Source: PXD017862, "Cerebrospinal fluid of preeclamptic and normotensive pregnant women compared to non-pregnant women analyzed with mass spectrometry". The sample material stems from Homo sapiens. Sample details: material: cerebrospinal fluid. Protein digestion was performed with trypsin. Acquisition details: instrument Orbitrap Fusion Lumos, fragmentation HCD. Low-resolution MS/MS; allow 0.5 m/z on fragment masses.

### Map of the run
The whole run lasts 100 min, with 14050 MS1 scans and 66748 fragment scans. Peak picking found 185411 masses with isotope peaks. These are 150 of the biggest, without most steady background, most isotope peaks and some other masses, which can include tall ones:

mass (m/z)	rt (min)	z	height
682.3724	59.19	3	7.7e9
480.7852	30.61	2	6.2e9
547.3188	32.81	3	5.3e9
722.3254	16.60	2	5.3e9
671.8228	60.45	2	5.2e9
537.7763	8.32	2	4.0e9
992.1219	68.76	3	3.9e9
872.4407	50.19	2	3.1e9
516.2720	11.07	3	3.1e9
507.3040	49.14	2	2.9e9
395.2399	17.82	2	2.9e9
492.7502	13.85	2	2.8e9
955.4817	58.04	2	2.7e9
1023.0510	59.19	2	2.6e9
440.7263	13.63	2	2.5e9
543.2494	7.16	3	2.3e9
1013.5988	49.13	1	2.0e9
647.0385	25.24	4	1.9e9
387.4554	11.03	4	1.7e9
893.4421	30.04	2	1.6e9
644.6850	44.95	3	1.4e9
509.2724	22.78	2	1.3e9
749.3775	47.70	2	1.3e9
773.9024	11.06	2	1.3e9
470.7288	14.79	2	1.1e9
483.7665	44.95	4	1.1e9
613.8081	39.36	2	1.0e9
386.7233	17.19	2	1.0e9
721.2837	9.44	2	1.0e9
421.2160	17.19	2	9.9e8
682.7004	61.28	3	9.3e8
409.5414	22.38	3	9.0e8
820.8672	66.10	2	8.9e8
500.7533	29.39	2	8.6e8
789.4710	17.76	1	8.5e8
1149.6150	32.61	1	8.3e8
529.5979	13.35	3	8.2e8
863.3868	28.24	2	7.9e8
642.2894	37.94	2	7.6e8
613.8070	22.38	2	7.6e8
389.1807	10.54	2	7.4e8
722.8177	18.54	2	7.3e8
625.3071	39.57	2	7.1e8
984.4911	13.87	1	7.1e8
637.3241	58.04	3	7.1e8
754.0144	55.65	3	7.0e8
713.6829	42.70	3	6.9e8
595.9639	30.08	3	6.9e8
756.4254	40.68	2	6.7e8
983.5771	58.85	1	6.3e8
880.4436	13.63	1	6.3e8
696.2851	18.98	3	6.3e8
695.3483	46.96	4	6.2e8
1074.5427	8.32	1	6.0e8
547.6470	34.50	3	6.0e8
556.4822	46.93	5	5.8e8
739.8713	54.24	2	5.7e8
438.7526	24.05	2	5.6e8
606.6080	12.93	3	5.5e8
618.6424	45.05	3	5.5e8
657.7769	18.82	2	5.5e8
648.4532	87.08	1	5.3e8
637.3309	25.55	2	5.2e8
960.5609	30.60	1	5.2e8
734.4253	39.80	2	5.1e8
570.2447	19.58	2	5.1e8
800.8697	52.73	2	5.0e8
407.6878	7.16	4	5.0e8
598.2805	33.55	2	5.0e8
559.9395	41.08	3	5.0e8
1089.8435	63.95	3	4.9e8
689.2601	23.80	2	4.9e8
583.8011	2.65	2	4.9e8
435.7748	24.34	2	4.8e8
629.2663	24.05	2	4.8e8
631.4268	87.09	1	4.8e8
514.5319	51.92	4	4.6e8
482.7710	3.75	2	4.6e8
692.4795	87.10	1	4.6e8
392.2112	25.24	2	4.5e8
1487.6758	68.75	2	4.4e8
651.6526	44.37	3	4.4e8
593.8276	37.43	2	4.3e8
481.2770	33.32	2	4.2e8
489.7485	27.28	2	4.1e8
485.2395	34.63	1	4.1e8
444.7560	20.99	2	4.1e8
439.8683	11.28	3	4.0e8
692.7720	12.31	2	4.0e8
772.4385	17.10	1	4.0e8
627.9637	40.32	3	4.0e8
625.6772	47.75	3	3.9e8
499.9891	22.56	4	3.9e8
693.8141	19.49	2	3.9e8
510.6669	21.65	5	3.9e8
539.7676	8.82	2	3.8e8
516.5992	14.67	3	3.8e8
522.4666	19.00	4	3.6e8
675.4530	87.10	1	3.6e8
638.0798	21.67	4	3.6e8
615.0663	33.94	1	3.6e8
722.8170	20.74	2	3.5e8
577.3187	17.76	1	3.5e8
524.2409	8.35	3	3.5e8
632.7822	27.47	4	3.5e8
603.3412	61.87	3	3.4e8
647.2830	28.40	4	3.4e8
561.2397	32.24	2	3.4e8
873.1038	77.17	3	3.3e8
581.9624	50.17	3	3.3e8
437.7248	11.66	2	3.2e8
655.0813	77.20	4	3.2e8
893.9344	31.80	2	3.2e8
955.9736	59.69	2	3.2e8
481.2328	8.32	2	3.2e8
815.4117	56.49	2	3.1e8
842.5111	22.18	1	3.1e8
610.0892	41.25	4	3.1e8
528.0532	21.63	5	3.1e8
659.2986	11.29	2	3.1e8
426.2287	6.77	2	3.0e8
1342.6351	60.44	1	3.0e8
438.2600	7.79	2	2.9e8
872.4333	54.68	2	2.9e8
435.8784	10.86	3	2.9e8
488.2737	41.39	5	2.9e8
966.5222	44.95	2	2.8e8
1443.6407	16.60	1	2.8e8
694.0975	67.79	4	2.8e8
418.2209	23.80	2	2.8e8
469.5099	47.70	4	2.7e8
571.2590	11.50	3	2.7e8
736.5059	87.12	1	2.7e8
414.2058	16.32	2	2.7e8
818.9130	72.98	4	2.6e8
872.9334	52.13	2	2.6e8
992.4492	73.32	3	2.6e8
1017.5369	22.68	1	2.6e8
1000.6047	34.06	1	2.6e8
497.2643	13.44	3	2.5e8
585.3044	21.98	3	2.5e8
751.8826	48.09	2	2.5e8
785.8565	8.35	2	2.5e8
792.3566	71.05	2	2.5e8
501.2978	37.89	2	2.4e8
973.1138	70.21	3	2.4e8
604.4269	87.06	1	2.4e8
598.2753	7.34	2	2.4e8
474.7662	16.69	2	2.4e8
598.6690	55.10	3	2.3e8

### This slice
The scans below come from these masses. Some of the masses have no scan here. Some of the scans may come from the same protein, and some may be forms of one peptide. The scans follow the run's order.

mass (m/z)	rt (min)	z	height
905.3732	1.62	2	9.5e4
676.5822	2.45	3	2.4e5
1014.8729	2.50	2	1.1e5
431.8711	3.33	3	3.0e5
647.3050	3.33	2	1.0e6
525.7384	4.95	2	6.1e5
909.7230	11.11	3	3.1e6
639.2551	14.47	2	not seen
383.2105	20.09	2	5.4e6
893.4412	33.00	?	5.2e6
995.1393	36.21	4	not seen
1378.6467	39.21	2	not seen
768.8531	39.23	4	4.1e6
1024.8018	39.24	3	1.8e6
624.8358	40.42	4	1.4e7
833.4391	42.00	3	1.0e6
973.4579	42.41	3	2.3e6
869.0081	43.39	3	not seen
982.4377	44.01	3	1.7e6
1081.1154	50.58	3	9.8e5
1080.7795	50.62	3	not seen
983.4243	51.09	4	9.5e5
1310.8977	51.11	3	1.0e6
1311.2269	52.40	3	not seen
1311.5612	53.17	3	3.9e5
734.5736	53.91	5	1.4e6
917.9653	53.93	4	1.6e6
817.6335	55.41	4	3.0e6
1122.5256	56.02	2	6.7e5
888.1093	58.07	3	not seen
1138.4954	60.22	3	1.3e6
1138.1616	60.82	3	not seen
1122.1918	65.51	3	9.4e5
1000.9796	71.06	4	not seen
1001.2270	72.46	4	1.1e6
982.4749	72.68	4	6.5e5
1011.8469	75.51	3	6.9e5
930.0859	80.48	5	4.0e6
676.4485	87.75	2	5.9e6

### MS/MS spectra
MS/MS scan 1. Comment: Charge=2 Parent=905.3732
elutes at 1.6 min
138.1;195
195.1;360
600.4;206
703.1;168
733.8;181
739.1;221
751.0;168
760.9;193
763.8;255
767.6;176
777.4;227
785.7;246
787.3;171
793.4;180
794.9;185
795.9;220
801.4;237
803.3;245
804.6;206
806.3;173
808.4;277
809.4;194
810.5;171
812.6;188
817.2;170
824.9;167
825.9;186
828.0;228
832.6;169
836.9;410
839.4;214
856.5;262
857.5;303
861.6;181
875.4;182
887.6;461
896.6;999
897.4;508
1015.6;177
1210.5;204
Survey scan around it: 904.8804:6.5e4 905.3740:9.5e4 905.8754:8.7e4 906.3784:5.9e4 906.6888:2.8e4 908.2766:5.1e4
Peak labels: 195.1 [b(2)], 600.4 [y(6) or b(7)], 808.4 [y(17)++], 828.0 [y(18)-H2O++], 836.9 [y(18)++], 861.6 [b(10)], 896.6 [precursor-H2O++], 1210.5 [y(12) or b(13)]
Match: HGSSSGSSSSYGQ(deam)HGSGSR
Assignment confidence: 65%
Lower-ranked matches: something unlisted - 35%

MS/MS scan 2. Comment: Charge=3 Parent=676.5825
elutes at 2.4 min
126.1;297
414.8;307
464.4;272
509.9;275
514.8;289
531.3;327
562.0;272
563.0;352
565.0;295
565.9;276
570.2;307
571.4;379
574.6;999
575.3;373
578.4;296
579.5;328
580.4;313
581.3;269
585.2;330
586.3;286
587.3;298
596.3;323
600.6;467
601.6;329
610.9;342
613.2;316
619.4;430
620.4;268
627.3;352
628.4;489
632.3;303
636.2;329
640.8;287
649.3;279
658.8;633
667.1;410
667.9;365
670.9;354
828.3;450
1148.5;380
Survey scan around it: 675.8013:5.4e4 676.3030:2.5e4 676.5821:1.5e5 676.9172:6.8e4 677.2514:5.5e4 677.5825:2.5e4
Peak labels: 563.0 [y(9)++], 585.2 [y(15)+++], 600.6 [b(10)++], 649.3 [y(11)++ or b(11)++], 670.9 [precursor-H2O+++], 828.3 [y(7)]
Match: C(cam)DC(cam)SHADGC(cam)HPTTGHC(cam)R
Assignment confidence: 60%
Lower-ranked matches: something unlisted - 40%

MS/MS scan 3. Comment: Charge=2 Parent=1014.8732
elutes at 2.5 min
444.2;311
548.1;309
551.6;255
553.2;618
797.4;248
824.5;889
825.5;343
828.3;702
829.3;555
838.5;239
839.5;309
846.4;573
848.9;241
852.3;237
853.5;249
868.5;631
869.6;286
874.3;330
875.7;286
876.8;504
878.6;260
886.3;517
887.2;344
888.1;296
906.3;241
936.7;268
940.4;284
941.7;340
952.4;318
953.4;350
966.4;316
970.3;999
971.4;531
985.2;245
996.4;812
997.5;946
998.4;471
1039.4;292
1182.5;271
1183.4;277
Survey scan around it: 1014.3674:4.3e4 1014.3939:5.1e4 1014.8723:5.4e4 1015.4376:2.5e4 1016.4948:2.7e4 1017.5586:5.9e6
Peak labels: 828.3 [y(7)], 846.4 [b(7)], 876.8 [y(15)++], 1182.5 [y(10)]
Match: C(cam)DC(cam)SHADGC(cam)HPTTGHC(cam)R at M+1
Assignment confidence: 60%
Lower-ranked matches: something unlisted - 40%

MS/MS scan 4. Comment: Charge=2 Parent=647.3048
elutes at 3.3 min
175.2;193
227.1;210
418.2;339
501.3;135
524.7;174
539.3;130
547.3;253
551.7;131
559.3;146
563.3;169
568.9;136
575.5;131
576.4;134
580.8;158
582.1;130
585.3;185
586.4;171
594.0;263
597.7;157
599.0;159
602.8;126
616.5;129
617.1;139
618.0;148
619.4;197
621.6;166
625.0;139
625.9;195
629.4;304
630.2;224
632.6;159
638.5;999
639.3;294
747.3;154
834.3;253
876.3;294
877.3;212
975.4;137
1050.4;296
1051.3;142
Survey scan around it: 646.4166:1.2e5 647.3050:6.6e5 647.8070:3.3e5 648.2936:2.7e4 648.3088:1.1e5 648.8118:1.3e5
Peak labels: 175.2 [y(1)], 227.1 [b(2)-NH3], 418.2 [y(4)], 547.3 [y(5)], 638.5 [precursor-H2O++], 747.3 [b(7)], 834.3 [y(8)], 876.3 [b(8)], 877.3 [b(8) isotope], 975.4 [b(9)], 1050.4 [y(10)], 1051.3 [y(10) isotope]
Match: SRSETGEEVGSR
Assignment confidence: 99%

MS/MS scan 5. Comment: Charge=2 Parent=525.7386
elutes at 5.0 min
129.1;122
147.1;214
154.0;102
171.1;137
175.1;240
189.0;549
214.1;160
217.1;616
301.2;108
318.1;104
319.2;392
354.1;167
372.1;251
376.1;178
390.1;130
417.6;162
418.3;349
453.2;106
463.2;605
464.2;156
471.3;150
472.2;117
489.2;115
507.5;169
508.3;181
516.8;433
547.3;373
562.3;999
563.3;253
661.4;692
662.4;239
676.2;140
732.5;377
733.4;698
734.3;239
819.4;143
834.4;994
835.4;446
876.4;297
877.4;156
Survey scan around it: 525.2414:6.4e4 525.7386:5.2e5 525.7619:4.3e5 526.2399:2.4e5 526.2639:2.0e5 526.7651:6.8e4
Relative to scan 4, the neutral mass is about 243.13 Da lighter. Shared peaks include that scan's y(1), y(4), y(5) and y(8).
Peak labels: 175.1 [y(1)], 189.0 [a(2)], 217.1 [b(2)], 301.2 [y(3)-H2O], 318.1 [b(3)], 319.2 [y(3)], 418.3 [y(4)], 516.8 [precursor-H2O++], 547.3 [y(5)], 676.2 [y(6)], 733.4 [y(7)], 734.3 [y(7) isotope], 834.4 [y(8)], 835.4 [y(8) isotope], 876.4 [b(9)], 877.4 [b(9) isotope]
Match: SETGEEVGSR
Assignment confidence: 99%

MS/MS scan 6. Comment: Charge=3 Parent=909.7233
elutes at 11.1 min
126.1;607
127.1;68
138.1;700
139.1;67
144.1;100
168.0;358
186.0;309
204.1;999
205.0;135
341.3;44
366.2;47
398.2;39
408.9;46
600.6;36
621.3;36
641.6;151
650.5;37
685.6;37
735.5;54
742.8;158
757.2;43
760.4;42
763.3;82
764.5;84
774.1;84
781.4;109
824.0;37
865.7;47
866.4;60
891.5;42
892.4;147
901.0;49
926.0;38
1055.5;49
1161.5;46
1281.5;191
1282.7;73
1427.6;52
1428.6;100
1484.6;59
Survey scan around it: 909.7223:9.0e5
Peak labels: no ion series assigned
Match: unassigned

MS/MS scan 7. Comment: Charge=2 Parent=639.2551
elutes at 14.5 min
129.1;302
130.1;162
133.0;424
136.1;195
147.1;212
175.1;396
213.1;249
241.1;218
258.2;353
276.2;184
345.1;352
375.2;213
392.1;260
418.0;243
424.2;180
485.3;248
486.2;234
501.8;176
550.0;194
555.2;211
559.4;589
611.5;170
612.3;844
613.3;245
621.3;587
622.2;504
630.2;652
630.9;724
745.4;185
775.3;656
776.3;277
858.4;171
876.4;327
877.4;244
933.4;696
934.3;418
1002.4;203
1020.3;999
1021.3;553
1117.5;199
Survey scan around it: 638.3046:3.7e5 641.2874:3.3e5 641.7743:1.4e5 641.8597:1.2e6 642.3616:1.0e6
Peak labels: 133.0 [a(1)], 136.1 [imm. Y], 175.1 [y(1)], 241.1 [b(2)-NH3], 258.2 [b(2)], 345.1 [b(3)], 375.2 [y(3)-NH3], 392.1 [y(3)], 501.8 [y(9)-H2O++], 555.2 [y(4)], 559.4 [y(10)++], 612.3 [y(5)], 613.3 [y(5) isotope], 630.2 [precursor-H2O++], 775.3 [y(6)], 776.3 [y(6) isotope], 858.4 [y(7)-H2O], 876.4 [y(7)], 933.4 [y(8)], 934.3 [y(8) isotope], 1002.4 [y(9)-H2O], 1020.3 [y(9)], 1021.3 [y(9) isotope], 1117.5 [y(10)]
Match: C(cam)PSGTYGYGC(cam)R
Assignment confidence: 99%

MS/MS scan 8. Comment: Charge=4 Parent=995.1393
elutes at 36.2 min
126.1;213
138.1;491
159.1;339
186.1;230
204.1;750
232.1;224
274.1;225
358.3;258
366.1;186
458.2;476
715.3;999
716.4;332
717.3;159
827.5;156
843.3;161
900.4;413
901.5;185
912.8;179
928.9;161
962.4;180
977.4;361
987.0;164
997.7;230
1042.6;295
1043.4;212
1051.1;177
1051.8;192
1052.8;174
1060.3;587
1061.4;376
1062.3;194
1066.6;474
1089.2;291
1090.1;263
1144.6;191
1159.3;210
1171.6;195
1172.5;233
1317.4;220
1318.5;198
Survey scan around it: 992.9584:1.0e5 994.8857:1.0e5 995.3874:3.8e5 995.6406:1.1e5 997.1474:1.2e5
Peak labels: 159.1 [imm. W], 232.1 [y(2)], 358.3 [y(6)++], 458.2 [y(4)], 715.3 [y(6)], 716.4 [y(6) isotope], 843.3 [y(7)], 900.4 [y(8)], 901.5 [y(8) isotope], 962.4 [b(17)-H2O++], 1051.8 [b(18)++], 1060.3 [y(9)], 1061.4 [y(9) isotope], 1144.6 [y(31)+++], 1159.3 [y(10)], 1317.4 [y(12)], 1318.5 [y(12) isotope]
Match: C(cam)PC(cam)QN(deam)GGVC(cam)HHVTGEC(cam)SC(cam)PSGWMGTVC(cam)GQPC(cam)PEGR at M+1
Assignment confidence: 70%
Lower-ranked matches: C(cam)PC(cam)QNGGVC(cam)HHVTGEC(cam)SC(cam)PSGWMGTVC(cam)GQPC(cam)PEGR at M+2 - 15%; something unlisted - 15%

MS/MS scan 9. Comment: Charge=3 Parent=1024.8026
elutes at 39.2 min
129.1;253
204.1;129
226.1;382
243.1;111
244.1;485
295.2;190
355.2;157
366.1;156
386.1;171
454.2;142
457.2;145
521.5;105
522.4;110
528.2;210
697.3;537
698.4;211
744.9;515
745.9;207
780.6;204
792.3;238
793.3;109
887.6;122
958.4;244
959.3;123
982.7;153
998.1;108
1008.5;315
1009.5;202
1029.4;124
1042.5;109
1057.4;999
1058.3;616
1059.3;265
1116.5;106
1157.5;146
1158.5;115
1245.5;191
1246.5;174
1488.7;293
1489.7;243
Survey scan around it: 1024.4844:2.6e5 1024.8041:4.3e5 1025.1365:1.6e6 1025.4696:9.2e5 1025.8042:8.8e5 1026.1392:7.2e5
Peak labels: 129.1 [y(1)-H2O], 226.1 [y(2)-H2O], 244.1 [y(2)], 355.2 [y(3)-H2O], 454.2 [y(4)-H2O], 697.3 [y(6)], 698.4 [y(6) isotope], 744.9 [y(13)++], 780.6 [y(14)++], 958.4 [b(7)], 959.3 [b(7) isotope], 1008.5 [y(18)++], 1029.4 [a(8)], 1042.5 [y(9)], 1057.4 [b(8)], 1058.3 [b(8) isotope], 1157.5 [y(10)], 1158.5 [y(10) isotope], 1488.7 [y(13)], 1489.7 [y(13) isotope]
Match: KLYDYC(cam)DVPQC(cam)AAPSFDC(cam)GKPQVEPK
Assignment confidence: 90%

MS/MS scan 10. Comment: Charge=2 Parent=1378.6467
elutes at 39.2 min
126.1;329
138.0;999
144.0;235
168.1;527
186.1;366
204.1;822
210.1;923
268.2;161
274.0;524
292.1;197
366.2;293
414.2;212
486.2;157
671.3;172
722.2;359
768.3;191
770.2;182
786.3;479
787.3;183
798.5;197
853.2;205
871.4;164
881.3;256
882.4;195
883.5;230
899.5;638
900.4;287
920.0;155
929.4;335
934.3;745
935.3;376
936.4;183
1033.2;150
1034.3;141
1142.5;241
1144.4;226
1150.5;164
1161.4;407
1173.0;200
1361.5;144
Peak labels: 414.2 [b(4)], 671.3 [b(6)], 722.2 [y(6)], 768.3 [b(7)-H2O], 786.3 [b(7)], 787.3 [b(7) isotope], 871.4 [a(8)], 881.3 [b(8)-H2O], 899.5 [b(8)], 900.4 [b(8) isotope], 920.0 [y(17)-H2O++], 929.4 [y(17)++], 934.3 [y(8)], 935.3 [y(8) isotope], 1144.4 [y(10)-NH3], 1161.4 [y(10)]
Match: EGVQKEDIPPADLSDQVPDTESETR at M+1
Assignment confidence: 85%
Lower-ranked matches: something unlisted - 15%

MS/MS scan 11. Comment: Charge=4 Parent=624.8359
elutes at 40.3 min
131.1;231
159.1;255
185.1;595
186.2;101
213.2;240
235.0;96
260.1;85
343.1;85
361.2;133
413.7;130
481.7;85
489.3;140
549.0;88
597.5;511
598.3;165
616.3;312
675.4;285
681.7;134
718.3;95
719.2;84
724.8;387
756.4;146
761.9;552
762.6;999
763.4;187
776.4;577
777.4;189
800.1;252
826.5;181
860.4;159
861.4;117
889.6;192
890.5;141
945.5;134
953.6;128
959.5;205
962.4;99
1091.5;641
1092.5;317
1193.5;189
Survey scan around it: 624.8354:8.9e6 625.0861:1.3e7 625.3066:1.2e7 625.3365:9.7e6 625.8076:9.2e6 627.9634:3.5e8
Peak labels: 185.1 [a(2)], 213.2 [b(2)], 343.1 [y(3)-H2O], 361.2 [y(3)], 549.0 [y(9)++], 597.5 [y(10)++], 681.7 [y(17)+++], 718.3 [y(12)++], 724.8 [y(19)+++], 761.9 [y(20)+++], 800.1 [y(21)+++], 860.4 [y(7)], 889.6 [y(15)++], 953.6 [y(16)++], 959.5 [y(8)], 1193.5 [y(10)]
Match: VILGAHQEVNLEPHVQEIEVSR
Assignment confidence: 98%

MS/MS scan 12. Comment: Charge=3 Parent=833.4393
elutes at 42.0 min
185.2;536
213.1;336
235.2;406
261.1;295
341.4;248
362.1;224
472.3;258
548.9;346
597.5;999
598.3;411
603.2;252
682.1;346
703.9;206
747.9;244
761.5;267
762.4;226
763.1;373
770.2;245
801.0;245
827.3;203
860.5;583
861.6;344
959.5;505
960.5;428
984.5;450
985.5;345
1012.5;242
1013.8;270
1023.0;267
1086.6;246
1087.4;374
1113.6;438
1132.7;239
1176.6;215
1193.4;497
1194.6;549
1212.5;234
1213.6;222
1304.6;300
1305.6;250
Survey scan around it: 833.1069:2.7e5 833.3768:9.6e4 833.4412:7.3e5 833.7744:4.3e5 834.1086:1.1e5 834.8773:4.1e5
Peak labels: 185.2 [a(2)], 213.1 [b(2)], 548.9 [y(9)++], 597.5 [y(10)++], 603.2 [y(5)], 682.1 [y(17)+++], 770.2 [b(14)++], 827.3 [precursor-H2O+++], 860.5 [y(7)], 861.6 [y(7) isotope], 959.5 [y(8)], 1023.0 [y(17)++], 1086.6 [y(19)++], 1176.6 [y(10)-NH3], 1193.4 [y(10)], 1304.6 [b(12)], 1305.6 [b(12) isotope]
Match: VILGAHQEVN(deam)LEPHVQEIEVSR at M+1
Assignment confidence: 65%
Lower-ranked matches: VILGAHQ(deam)EVNLEPHVQEIEVSR at M+1 - 20%; something unlisted - 15%

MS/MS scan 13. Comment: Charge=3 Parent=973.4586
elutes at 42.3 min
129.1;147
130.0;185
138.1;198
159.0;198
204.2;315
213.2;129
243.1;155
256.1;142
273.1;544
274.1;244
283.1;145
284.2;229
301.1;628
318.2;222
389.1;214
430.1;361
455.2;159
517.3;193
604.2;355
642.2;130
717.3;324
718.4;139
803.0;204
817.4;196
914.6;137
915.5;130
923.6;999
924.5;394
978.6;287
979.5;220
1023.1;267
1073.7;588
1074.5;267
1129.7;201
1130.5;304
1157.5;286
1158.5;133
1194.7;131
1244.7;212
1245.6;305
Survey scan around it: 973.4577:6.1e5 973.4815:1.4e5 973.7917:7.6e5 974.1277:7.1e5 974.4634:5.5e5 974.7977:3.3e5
Peak labels: 129.1 [y(1)-H2O], 130.0 [y(1)-NH3], 159.0 [imm. W], 204.2 [y(2)], 273.1 [a(2)], 283.1 [b(2)-H2O], 284.2 [b(2)-NH3], 301.1 [b(2)], 318.2 [y(3)], 389.1 [y(4)], 430.1 [b(3)], 517.3 [y(6)], 604.2 [y(7)], 642.2 [b(5)-H2O], 717.3 [y(8)], 718.4 [y(8) isotope], 817.4 [y(17)++], 914.6 [y(19)-H2O++], 923.6 [y(19)++], 978.6 [y(20)-H2O++], 1023.1 [y(21)++], 1073.7 [y(22)++], 1130.5 [y(23)++], 1194.7 [y(24)++]
Match: NWETEITAQPDGGKTENC(cam)AVLSGAANGK
Assignment confidence: 90%

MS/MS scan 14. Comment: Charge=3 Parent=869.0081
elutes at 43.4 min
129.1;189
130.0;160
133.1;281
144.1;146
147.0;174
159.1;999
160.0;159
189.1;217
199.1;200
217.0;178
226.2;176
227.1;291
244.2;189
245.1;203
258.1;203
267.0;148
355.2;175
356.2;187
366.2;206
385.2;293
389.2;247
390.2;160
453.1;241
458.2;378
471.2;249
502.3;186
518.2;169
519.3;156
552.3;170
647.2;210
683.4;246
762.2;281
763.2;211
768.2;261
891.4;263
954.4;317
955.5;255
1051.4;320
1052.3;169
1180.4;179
Peak labels: 147.0 [y(1)], 159.1 [imm. W], 189.1 [a(2)], 199.1 [b(2)-H2O], 217.0 [b(2)], 258.1 [y(2)-NH3], 389.2 [y(3)], 502.3 [b(4)], 518.2 [y(4)], 647.2 [y(5)], 762.2 [y(6)], 891.4 [y(7)], 954.4 [b(7)], 1051.4 [y(8)], 1052.3 [y(8) isotope], 1180.4 [y(9) or b(9)]
Match: DTWVEHWPEEDEC(cam)Q(deam)DEENQK at M+1
Assignment confidence: 65%
Lower-ranked matches: DTWVEHWPEEDEC(cam)QDEEN(deam)QK at M+1 - 25%

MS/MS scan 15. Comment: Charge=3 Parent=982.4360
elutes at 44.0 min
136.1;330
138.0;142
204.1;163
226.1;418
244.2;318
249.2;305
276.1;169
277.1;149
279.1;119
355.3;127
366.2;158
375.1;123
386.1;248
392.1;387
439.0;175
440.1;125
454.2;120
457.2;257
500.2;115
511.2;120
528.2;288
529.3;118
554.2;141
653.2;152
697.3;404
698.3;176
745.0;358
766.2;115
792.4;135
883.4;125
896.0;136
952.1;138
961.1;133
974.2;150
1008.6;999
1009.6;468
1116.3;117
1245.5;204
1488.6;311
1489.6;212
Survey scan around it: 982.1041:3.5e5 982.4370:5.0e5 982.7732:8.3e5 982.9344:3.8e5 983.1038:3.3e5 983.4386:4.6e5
Peak labels: 136.1 [imm. Y], 226.1 [y(2)-H2O], 244.2 [y(2)], 249.2 [a(2)], 355.3 [y(3)-H2O], 392.1 [b(3)], 454.2 [y(4)-H2O], 653.2 [y(11)++], 697.3 [y(6)], 698.3 [y(6) isotope], 745.0 [y(13)++], 896.0 [y(16)++], 952.1 [b(16)++], 1008.6 [y(18)++], 1488.6 [y(13)], 1489.6 [y(13) isotope]
Match: LYDYC(cam)DVPQC(cam)AAPSFDC(cam)GKPQVEPK at M+1
Assignment confidence: 85%
Lower-ranked matches: something unlisted - 15%

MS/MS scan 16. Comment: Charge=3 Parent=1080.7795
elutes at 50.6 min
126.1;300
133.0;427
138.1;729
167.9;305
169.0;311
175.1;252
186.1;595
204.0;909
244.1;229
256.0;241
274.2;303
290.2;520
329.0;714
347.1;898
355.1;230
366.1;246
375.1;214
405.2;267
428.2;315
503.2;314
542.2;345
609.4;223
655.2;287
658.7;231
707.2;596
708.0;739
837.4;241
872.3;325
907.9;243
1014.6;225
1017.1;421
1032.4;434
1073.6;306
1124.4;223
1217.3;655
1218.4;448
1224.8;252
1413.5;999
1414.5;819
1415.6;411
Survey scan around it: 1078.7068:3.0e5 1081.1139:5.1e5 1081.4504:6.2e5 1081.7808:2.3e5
Peak labels: 169.0 [b(2)-H2O], 175.1 [y(1)], 290.2 [y(2)], 347.1 [b(3)], 405.2 [y(3)], 542.2 [y(4)], 609.4 [y(10)++], 655.2 [y(5)], 658.7 [y(11)++], 707.2 [y(12)++], 872.3 [y(7)], 1017.1 [y(18)++], 1032.4 [y(8)], 1073.6 [y(19)++], 1217.3 [y(10)], 1218.4 [y(10) isotope], 1224.8 [y(22)++], 1413.5 [y(12)], 1414.5 [y(12) isotope]
Match: EGC(cam)VC(cam)DAGFVLSGDTC(cam)VPVGQC(cam)GC(cam)LHDDR
Assignment confidence: 99%

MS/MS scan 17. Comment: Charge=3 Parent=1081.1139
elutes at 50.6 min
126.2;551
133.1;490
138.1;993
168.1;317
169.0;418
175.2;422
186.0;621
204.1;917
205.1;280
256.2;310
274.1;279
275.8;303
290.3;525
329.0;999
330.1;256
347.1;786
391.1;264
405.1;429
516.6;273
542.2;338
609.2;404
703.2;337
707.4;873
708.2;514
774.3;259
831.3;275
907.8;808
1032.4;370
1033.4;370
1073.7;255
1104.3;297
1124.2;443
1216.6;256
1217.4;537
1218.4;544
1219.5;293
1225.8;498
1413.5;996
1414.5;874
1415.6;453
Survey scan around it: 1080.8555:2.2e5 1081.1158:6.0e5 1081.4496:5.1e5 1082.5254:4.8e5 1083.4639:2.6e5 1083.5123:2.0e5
Peak labels: 169.0 [b(2)-H2O], 175.2 [y(1)], 290.3 [y(2)], 347.1 [b(3)], 405.1 [y(3)], 516.6 [y(8)++], 542.2 [y(4)], 609.2 [y(10)++], 703.2 [b(6)-H2O], 707.4 [y(12)++], 774.3 [b(7)-H2O], 831.3 [b(8)-H2O], 1032.4 [y(8)], 1073.7 [y(19)++], 1217.4 [y(10)], 1413.5 [y(12)], 1414.5 [y(12) isotope]
Match: EGC(cam)VC(cam)DAGFVLSGDTC(cam)VPVGQC(cam)GC(cam)LHDDR at M+1
Assignment confidence: 90%

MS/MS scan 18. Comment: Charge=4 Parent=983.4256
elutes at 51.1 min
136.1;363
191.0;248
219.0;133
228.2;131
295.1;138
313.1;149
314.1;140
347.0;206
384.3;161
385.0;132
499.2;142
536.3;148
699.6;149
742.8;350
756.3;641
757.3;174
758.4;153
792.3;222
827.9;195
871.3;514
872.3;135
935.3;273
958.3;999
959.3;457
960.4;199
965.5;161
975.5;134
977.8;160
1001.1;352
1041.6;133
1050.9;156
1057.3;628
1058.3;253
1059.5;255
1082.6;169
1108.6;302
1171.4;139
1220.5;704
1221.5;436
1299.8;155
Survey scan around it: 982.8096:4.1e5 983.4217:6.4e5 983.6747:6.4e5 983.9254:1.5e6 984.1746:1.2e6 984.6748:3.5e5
Peak labels: 136.1 [imm. Y], 191.0 [a(2)], 219.0 [b(2)], 347.0 [b(3)], 536.3 [y(4)], 756.3 [y(6)], 757.3 [y(6) isotope], 871.3 [y(7)], 872.3 [y(7) isotope], 958.3 [y(8)], 959.3 [y(8) isotope], 965.5 [b(17)++], 1001.1 [b(18)++], 1041.6 [b(19)-H2O++], 1050.9 [y(20)++ or b(19)++], 1057.3 [y(9)], 1058.3 [y(9) isotope], 1082.6 [b(10)], 1108.6 [y(21)++], 1220.5 [y(10)], 1221.5 [y(10) isotope], 1299.8 [b(25)++]
Match: SMQPGSDQNHFC(cam)QPTDVAVDPGTGAIYVSDGYC(cam)NSR
Assignment confidence: 90%

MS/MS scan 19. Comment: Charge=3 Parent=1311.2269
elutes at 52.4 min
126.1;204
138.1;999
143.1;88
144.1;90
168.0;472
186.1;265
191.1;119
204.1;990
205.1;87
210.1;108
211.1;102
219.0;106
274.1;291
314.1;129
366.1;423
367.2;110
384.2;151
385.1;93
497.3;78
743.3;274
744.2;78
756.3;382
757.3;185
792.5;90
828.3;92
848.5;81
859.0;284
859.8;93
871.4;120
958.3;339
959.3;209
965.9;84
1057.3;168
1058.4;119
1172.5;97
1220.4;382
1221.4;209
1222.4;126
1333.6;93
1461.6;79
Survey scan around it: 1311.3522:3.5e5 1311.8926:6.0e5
Peak labels: 191.1 [a(2)], 219.0 [b(2)], 756.3 [y(6)], 757.3 [y(6) isotope], 859.0 [y(16)++], 871.4 [y(7)], 958.3 [y(8)], 959.3 [y(8) isotope], 965.9 [y(18)++], 1057.3 [y(9)], 1058.4 [y(9) isotope], 1220.4 [y(10)], 1221.4 [y(10) isotope], 1333.6 [y(11)], 1461.6 [y(13)]
Match: SMQPGSDQNHFC(cam)QPTDVAVDPGTGAIYVSDGYC(cam)NSR at M+1
Assignment confidence: 30%
Lower-ranked matches: SMQ(deam)PGSDQNHFC(cam)QPTDVAVDPGTGAIYVSDGYC(cam)NSR - 20%; SMQPGSDQNHFC(cam)Q(deam)PTDVAVDPGTGAIYVSDGYC(cam)NSR - 10%; SMQPGSDQ(deam)NHFC(cam)QPTDVAVDPGTGAIYVSDGYC(cam)NSR - 10%; something unlisted - 30%

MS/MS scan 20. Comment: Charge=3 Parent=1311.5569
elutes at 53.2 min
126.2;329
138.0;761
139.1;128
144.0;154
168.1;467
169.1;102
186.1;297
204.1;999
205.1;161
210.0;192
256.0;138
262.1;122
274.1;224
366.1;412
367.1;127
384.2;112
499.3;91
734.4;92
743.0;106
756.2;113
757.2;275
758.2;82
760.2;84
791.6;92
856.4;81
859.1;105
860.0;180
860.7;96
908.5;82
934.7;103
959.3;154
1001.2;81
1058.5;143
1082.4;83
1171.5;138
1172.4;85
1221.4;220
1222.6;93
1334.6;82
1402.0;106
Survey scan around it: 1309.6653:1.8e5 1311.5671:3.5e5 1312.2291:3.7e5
Peak labels: 262.1 [y(2)], 757.2 [y(6)], 758.2 [y(6) isotope], 959.3 [y(8)], 1001.2 [b(18)++], 1058.5 [y(9)], 1082.4 [b(10)], 1221.4 [y(10)], 1334.6 [y(11)]
Match: SMQPGSDQNHFC(cam)QPTDVAVDPGTGAIYVSDGYC(cam)N(deam)SR at M+1
Assignment confidence: 80%
Lower-ranked matches: SMQPGSDQNHFC(cam)Q(deam)PTDVAVDPGTGAIYVSDGYC(cam)N(deam)SR - 5%; something unlisted - 15%

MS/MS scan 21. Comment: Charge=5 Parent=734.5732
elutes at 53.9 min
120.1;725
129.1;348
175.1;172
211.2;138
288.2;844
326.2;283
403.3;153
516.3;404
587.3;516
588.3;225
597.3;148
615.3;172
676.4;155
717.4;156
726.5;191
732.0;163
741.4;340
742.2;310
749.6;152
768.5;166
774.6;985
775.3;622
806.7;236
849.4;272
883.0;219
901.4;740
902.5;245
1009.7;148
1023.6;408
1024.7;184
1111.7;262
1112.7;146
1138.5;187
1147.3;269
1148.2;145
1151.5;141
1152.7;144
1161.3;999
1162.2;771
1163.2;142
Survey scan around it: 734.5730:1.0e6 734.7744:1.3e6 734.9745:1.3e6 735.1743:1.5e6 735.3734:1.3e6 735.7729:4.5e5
Peak labels: 120.1 [imm. F], 175.1 [y(1)], 288.2 [y(2)], 403.3 [y(3)], 516.3 [y(4)], 587.3 [y(5)], 588.3 [y(5) isotope], 717.4 [y(6)-NH3], 741.4 [b(19)+++], 749.6 [b(12)++], 774.6 [b(20)+++], 849.4 [y(7)], 883.0 [b(23)+++], 1023.6 [y(9)], 1024.7 [y(9) isotope], 1111.7 [b(19)++], 1138.5 [y(10)], 1161.3 [b(20)++]
Match: FKETTRPFSNEC(cam)LGTTRPVVPIDSSDFALDIR
Assignment confidence: 90%

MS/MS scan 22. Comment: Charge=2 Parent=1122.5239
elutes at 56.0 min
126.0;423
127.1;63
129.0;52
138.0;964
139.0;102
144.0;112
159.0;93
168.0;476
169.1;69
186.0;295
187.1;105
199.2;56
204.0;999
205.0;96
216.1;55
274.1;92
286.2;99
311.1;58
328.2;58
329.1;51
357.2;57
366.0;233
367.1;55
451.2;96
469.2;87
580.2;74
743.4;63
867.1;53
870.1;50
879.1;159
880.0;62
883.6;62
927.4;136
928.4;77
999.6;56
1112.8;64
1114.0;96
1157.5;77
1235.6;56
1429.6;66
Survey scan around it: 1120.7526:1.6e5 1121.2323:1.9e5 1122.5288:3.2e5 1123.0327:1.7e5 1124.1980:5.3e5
Peak labels: 216.1 [b(3)], 311.1 [b(4)-H2O], 451.2 [y(3)], 469.2 [b(6)-H2O], 580.2 [y(4)], 743.4 [y(5)], 879.1 [y(15)++], 927.4 [y(7)], 928.4 [y(7) isotope], 1114.0 [precursor-NH3++], 1157.5 [y(9)]
Match: GGTLGTPQTGSEN(deam)DALYEYLR at M+1
Assignment confidence: 60%
Lower-ranked matches: GGTLGTPQ(deam)TGSENDALYEYLR at M+1 - 25%; something unlisted - 15%

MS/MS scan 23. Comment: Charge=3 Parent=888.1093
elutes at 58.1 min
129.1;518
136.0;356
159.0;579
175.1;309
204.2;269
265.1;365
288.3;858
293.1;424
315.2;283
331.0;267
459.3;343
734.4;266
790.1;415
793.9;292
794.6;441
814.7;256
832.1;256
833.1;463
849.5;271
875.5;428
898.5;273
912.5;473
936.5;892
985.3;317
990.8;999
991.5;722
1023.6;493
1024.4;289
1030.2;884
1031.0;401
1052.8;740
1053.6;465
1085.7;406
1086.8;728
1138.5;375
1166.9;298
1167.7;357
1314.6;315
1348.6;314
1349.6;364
Compared with scan 21, the neutral mass is about 1006.52 Da lighter. The peaks in common include scan 21's y(1), y(2), y(7), y(9) and y(10).
Peak labels: 175.1 [y(1)], 288.3 [y(2)], 331.0 [b(3)], 734.4 [y(6)], 849.5 [y(7)], 898.5 [b(17)-H2O++], 936.5 [y(8)], 1023.6 [y(9)], 1024.4 [y(9) isotope], 1030.2 [y(19)++], 1086.8 [y(20)++], 1138.5 [y(10)], 1166.9 [y(21)++], 1314.6 [b(12)], 1348.6 [y(12)]
Match: SNEC(cam)LGTTRPVVPIDSSDFALDIR
Assignment confidence: 90%

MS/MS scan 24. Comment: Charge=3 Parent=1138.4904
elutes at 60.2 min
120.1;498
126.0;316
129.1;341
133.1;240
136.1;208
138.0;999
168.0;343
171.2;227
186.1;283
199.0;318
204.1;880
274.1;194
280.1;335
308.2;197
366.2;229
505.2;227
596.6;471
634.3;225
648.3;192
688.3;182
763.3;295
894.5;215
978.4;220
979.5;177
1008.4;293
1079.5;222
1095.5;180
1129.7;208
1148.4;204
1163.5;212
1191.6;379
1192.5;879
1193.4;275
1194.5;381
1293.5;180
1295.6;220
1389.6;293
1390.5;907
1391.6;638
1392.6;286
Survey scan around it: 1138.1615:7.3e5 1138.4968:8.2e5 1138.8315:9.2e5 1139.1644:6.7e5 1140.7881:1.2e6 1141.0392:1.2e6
Peak labels: 120.1 [imm. F], 126.0 [b(2)++], 129.1 [y(1)-H2O], 136.1 [imm. Y], 138.0 [y(2)++], 505.2 [y(4)], 596.6 [y(10)++], 634.3 [y(5)], 648.3 [b(5)], 763.3 [y(6) or b(6)], 894.5 [y(7)], 978.4 [b(8)], 1008.4 [y(8)], 1079.5 [b(9)], 1095.5 [y(9)], 1148.4 [b(10)-H2O], 1192.5 [y(10)], 1193.4 [y(10) isotope], 1293.5 [y(11)], 1295.6 [b(11)-H2O], 1390.5 [y(12) or b(24)++]
Match: YSFLHDSQTSFC(cam)FSDSIPTPSNMEETQ(deam)QK at M+1
Assignment confidence: 85%
Lower-ranked matches: something unlisted - 15%

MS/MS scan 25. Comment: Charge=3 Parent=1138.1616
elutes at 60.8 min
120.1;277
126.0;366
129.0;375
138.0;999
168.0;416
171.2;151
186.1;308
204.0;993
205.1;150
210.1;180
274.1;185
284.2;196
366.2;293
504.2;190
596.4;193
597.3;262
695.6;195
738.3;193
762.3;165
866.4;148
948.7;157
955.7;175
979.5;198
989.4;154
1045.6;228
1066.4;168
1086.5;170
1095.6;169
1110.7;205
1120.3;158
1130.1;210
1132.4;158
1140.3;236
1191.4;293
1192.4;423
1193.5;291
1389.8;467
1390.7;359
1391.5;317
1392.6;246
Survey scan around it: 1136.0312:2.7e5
Peak labels: 120.1 [imm. F], 138.0 [y(2)++], 504.2 [y(4)], 596.4 [y(10)++], 695.6 [y(12)++], 762.3 [y(6)], 955.7 [b(16)++], 979.5 [b(8)], 989.4 [y(8)-H2O], 1132.4 [precursor-H2O+++], 1191.4 [y(10)], 1389.8 [y(12)]
Match: YSFLHDSQ(deam)TSFC(cam)FSDSIPTPSNMEETQQK
Assignment confidence: 50%
Lower-ranked matches: YSFLHDSQTSFC(cam)FSDSIPTPSN(deam)MEETQQK - 20%; YSFLHDSQTSFC(cam)FSDSIPTPSNMEETQQK at M+1 - 5%; something unlisted - 25%

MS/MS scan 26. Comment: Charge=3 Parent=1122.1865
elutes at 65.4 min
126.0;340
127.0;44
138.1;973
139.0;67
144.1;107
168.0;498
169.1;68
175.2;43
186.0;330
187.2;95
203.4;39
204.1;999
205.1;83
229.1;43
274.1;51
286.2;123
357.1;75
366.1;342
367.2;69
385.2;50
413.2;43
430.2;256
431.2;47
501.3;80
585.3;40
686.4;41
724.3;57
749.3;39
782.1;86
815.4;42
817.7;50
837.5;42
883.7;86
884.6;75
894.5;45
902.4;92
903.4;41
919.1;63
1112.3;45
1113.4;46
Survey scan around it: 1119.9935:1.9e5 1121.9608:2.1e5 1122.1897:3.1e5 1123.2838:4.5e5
Peak labels: 175.2 [y(1)], 229.1 [b(2)], 413.2 [y(4)-NH3], 430.2 [y(4)], 431.2 [y(4) isotope], 501.3 [y(5)], 585.3 [b(5)], 686.4 [y(7)], 815.4 [y(8)], 902.4 [y(9)], 903.4 [y(9) isotope], 1113.4 [y(11)-NH3]
Match: VEIQDINDNAPSFSSDQIEMDISENAAPGTR at M+1
Assignment confidence: 85%
Lower-ranked matches: something unlisted - 15%

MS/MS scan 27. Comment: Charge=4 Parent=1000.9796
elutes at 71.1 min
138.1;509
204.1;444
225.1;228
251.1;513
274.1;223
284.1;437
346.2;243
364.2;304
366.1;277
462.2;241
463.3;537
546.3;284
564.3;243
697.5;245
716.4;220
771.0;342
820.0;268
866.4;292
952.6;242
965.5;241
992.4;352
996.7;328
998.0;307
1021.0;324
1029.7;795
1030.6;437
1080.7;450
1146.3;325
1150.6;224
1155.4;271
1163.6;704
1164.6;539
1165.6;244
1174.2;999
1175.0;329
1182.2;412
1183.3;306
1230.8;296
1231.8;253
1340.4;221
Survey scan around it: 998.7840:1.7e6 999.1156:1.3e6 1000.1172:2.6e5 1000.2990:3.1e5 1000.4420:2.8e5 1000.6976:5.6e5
Peak labels: 251.1 [b(2)], 346.2 [b(3)-H2O], 364.2 [b(3)], 462.2 [y(3)], 463.3 [b(4)], 546.3 [b(5)-H2O], 564.3 [b(5)], 697.5 [b(13)++], 771.0 [b(14)++], 965.5 [b(9)], 1029.7 [y(17)++], 1174.2 [y(20)++], 1230.8 [y(21)++], 1340.4 [y(10)]
Match: HLIVTPSGC(cam)GEQNM(ox)IGMTPTVIAVHYLDETEQWEK at M+1
Assignment confidence: 90%

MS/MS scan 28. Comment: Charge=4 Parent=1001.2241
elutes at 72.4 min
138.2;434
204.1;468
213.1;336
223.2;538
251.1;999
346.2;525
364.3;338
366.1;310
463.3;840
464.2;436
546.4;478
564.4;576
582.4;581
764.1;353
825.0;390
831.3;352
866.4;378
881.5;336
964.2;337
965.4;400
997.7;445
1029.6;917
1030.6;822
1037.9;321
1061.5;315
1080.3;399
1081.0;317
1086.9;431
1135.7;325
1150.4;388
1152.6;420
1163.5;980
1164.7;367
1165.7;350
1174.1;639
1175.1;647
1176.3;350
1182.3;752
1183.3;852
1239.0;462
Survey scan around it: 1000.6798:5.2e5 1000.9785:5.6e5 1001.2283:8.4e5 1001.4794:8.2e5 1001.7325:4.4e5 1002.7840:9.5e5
Peak labels: 223.2 [a(2)], 251.1 [b(2)], 364.3 [b(3)], 463.3 [b(4)], 564.4 [b(5)], 825.0 [y(13)++], 965.4 [b(9)], 1239.0 [y(21)++]
Match: HLIVTPSGC(cam)GEQNMIGM(ox)TPTVIAVHYLDETEQ(deam)WEK at M+1
Assignment confidence: 75%
Lower-ranked matches: something unlisted - 25%

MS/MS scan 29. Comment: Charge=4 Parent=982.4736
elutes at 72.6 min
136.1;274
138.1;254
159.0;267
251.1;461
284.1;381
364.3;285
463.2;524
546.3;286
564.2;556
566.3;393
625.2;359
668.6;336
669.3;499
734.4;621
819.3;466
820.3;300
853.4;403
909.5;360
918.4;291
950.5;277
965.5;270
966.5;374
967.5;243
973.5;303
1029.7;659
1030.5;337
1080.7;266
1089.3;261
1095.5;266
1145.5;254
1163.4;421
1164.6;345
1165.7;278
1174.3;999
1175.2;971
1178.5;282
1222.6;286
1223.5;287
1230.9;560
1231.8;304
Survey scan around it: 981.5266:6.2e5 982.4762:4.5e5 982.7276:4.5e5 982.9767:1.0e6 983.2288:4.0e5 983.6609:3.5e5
Peak labels: 136.1 [imm. Y], 159.0 [imm. W], 251.1 [b(2)], 364.3 [b(3)], 463.2 [b(4)], 546.3 [b(5)-H2O], 564.2 [b(5)], 669.3 [b(13)++], 734.4 [b(14)++], 819.3 [b(16)++], 965.5 [b(10)], 1029.7 [y(17)++], 1145.5 [y(19)++], 1174.3 [y(20)++], 1222.6 [b(12)], 1230.9 [y(21)++]
Match: HLIVTPSGCGEQNMIGMTPTVIAVHYLDETEQWEK
Assignment confidence: 90%

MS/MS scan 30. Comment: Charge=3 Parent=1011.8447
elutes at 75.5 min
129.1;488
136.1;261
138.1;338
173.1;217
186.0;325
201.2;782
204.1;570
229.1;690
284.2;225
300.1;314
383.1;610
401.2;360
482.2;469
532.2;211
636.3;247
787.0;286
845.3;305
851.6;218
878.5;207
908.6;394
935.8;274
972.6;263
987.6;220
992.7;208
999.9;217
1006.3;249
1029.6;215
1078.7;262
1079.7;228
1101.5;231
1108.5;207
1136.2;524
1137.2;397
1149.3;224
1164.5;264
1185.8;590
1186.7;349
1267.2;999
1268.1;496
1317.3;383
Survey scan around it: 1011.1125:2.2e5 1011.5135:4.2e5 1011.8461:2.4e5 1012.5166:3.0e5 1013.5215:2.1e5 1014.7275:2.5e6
Peak labels: 129.1 [y(1)-H2O], 136.1 [imm. Y], 186.0 [y(2)-H2O], 201.2 [a(2)], 204.1 [y(2)], 229.1 [b(2)], 300.1 [b(3)], 383.1 [b(4)-H2O], 401.2 [b(4)], 482.2 [b(5)-H2O], 532.2 [y(6)], 845.3 [y(23)+++], 878.5 [y(24)+++], 908.6 [y(17)++], 935.8 [y(26)+++], 972.6 [y(18)++], 1078.7 [y(20)++], 1136.2 [y(21)++], 1185.8 [y(22)++], 1267.2 [y(23)++]
Match: DLATVYVDVLKDSGRDYVSQFEGSALGK at M+1
Assignment confidence: 75%
Lower-ranked matches: DLATVYVDVLKDSGRDYVSQ(deam)FEGSALGK - 10%; something unlisted - 15%

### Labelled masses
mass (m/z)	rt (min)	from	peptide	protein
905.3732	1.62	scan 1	HGSSSGSSSSYGQ(deam)HGSGSR (uncertain)	HRNR, a contaminant, if the peptide is right
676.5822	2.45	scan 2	C(cam)DC(cam)SHADGC(cam)HPTTGHC(cam)R (uncertain)	MEGF10, if the peptide is right
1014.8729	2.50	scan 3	C(cam)DC(cam)SHADGC(cam)HPTTGHC(cam)R at M+1 (uncertain)	MEGF10, if the peptide is right
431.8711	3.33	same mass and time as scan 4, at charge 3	SRSETGEEVGSR	ZP2
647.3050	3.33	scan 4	SRSETGEEVGSR	ZP2
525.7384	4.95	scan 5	SETGEEVGSR	ZP2
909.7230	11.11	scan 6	not assigned	-
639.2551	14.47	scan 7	C(cam)PSGTYGYGC(cam)R	MEGF10
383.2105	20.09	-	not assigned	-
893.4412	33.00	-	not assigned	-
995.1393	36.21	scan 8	C(cam)PC(cam)QN(deam)GGVC(cam)HHVTGEC(cam)SC(cam)PSGWMGTVC(cam)GQPC(cam)PEGR at M+1 (uncertain)	MEGF10
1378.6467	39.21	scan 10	EGVQKEDIPPADLSDQVPDTESETR at M+1	C3
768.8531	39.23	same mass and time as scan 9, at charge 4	KLYDYC(cam)DVPQC(cam)AAPSFDC(cam)GKPQVEPK	PLG
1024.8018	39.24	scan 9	KLYDYC(cam)DVPQC(cam)AAPSFDC(cam)GKPQVEPK	PLG
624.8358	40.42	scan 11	VILGAHQEVNLEPHVQEIEVSR	PLG
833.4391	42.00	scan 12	VILGAHQEVN(deam)LEPHVQEIEVSR at M+1 (uncertain)	PLG
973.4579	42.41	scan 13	NWETEITAQPDGGKTENC(cam)AVLSGAANGK	CLEC3B
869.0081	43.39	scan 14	DTWVEHWPEEDEC(cam)Q(deam)DEENQK at M+1 (uncertain)	C3
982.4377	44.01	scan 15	LYDYC(cam)DVPQC(cam)AAPSFDC(cam)GKPQVEPK at M+1	PLG
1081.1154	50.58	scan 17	EGC(cam)VC(cam)DAGFVLSGDTC(cam)VPVGQC(cam)GC(cam)LHDDR at M+1	FCGBP
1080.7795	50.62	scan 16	EGC(cam)VC(cam)DAGFVLSGDTC(cam)VPVGQC(cam)GC(cam)LHDDR	FCGBP
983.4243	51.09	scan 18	SMQPGSDQNHFC(cam)QPTDVAVDPGTGAIYVSDGYC(cam)NSR	PAM
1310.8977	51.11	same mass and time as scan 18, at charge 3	SMQPGSDQNHFC(cam)QPTDVAVDPGTGAIYVSDGYC(cam)NSR	PAM
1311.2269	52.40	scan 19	SMQPGSDQNHFC(cam)QPTDVAVDPGTGAIYVSDGYC(cam)NSR at M+1 (only a guess)	PAM, if the peptide is right
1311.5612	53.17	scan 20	SMQPGSDQNHFC(cam)QPTDVAVDPGTGAIYVSDGYC(cam)N(deam)SR at M+1 (uncertain)	PAM
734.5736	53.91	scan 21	FKETTRPFSNEC(cam)LGTTRPVVPIDSSDFALDIR	PAM
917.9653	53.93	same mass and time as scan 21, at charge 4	FKETTRPFSNEC(cam)LGTTRPVVPIDSSDFALDIR	PAM
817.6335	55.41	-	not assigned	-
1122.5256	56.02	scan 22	GGTLGTPQTGSEN(deam)DALYEYLR at M+1 (uncertain)	CLEC3B
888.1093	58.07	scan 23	SNEC(cam)LGTTRPVVPIDSSDFALDIR	PAM
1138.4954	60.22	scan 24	YSFLHDSQTSFC(cam)FSDSIPTPSNMEETQ(deam)QK at M+1	CSH1 (or a close relative)
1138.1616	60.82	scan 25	YSFLHDSQ(deam)TSFC(cam)FSDSIPTPSNMEETQQK (uncertain)	CSH1 (or a close relative), if the peptide is right
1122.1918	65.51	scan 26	VEIQDINDNAPSFSSDQIEMDISENAAPGTR at M+1	PCDH17
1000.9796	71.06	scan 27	HLIVTPSGC(cam)GEQNM(ox)IGMTPTVIAVHYLDETEQWEK at M+1	C3
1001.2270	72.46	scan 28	HLIVTPSGC(cam)GEQNMIGM(ox)TPTVIAVHYLDETEQ(deam)WEK at M+1 (uncertain)	C3, if the peptide is right
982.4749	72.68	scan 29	HLIVTPSGCGEQNMIGMTPTVIAVHYLDETEQWEK	C3
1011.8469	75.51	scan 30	DLATVYVDVLKDSGRDYVSQFEGSALGK at M+1 (modification uncertain)	APOA1
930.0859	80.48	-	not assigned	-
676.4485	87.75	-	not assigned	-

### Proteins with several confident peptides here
- Scans 4 and 5: 2 peptides of Zona pellucida sperm-binding protein 2 (ZP2, Q05996). These scans cover residues 687-698 of its 745 residues.
- Scans 7 and 8: 2 peptides of Multiple epidermal growth factor-like domains protein 10 (MEGF10, Q96KG7). These scans cover residues 238-272 and 789-799 of its 1140 residues. Scans 2 and 3 may belong here too.
- Scans 9, 11, 12 and 15: 3 peptides of Plasminogen (PLG, P00747). These scans cover residues 550-575 and 635-656 of its 810 residues.
- Scans 10, 14, 27 and 29: 3 peptides of Complement C3 (C3, P01024). These scans cover residues 955-979, 1002-1036 and 1625-1644 of its 1663 residues. Scan 28 may belong here too.
- Scans 13 and 22: 2 peptides of Tetranectin (CLEC3B, P05452). These scans cover residues 102-122 and 156-183 of its 202 residues.
- Scans 18, 20, 21 and 23: 3 peptides of Peptidyl-glycine alpha-amidating monooxygenase (PAM, P19021). These scans cover residues 31-62 and 620-655 of its 973 residues. Scan 19 may belong here too.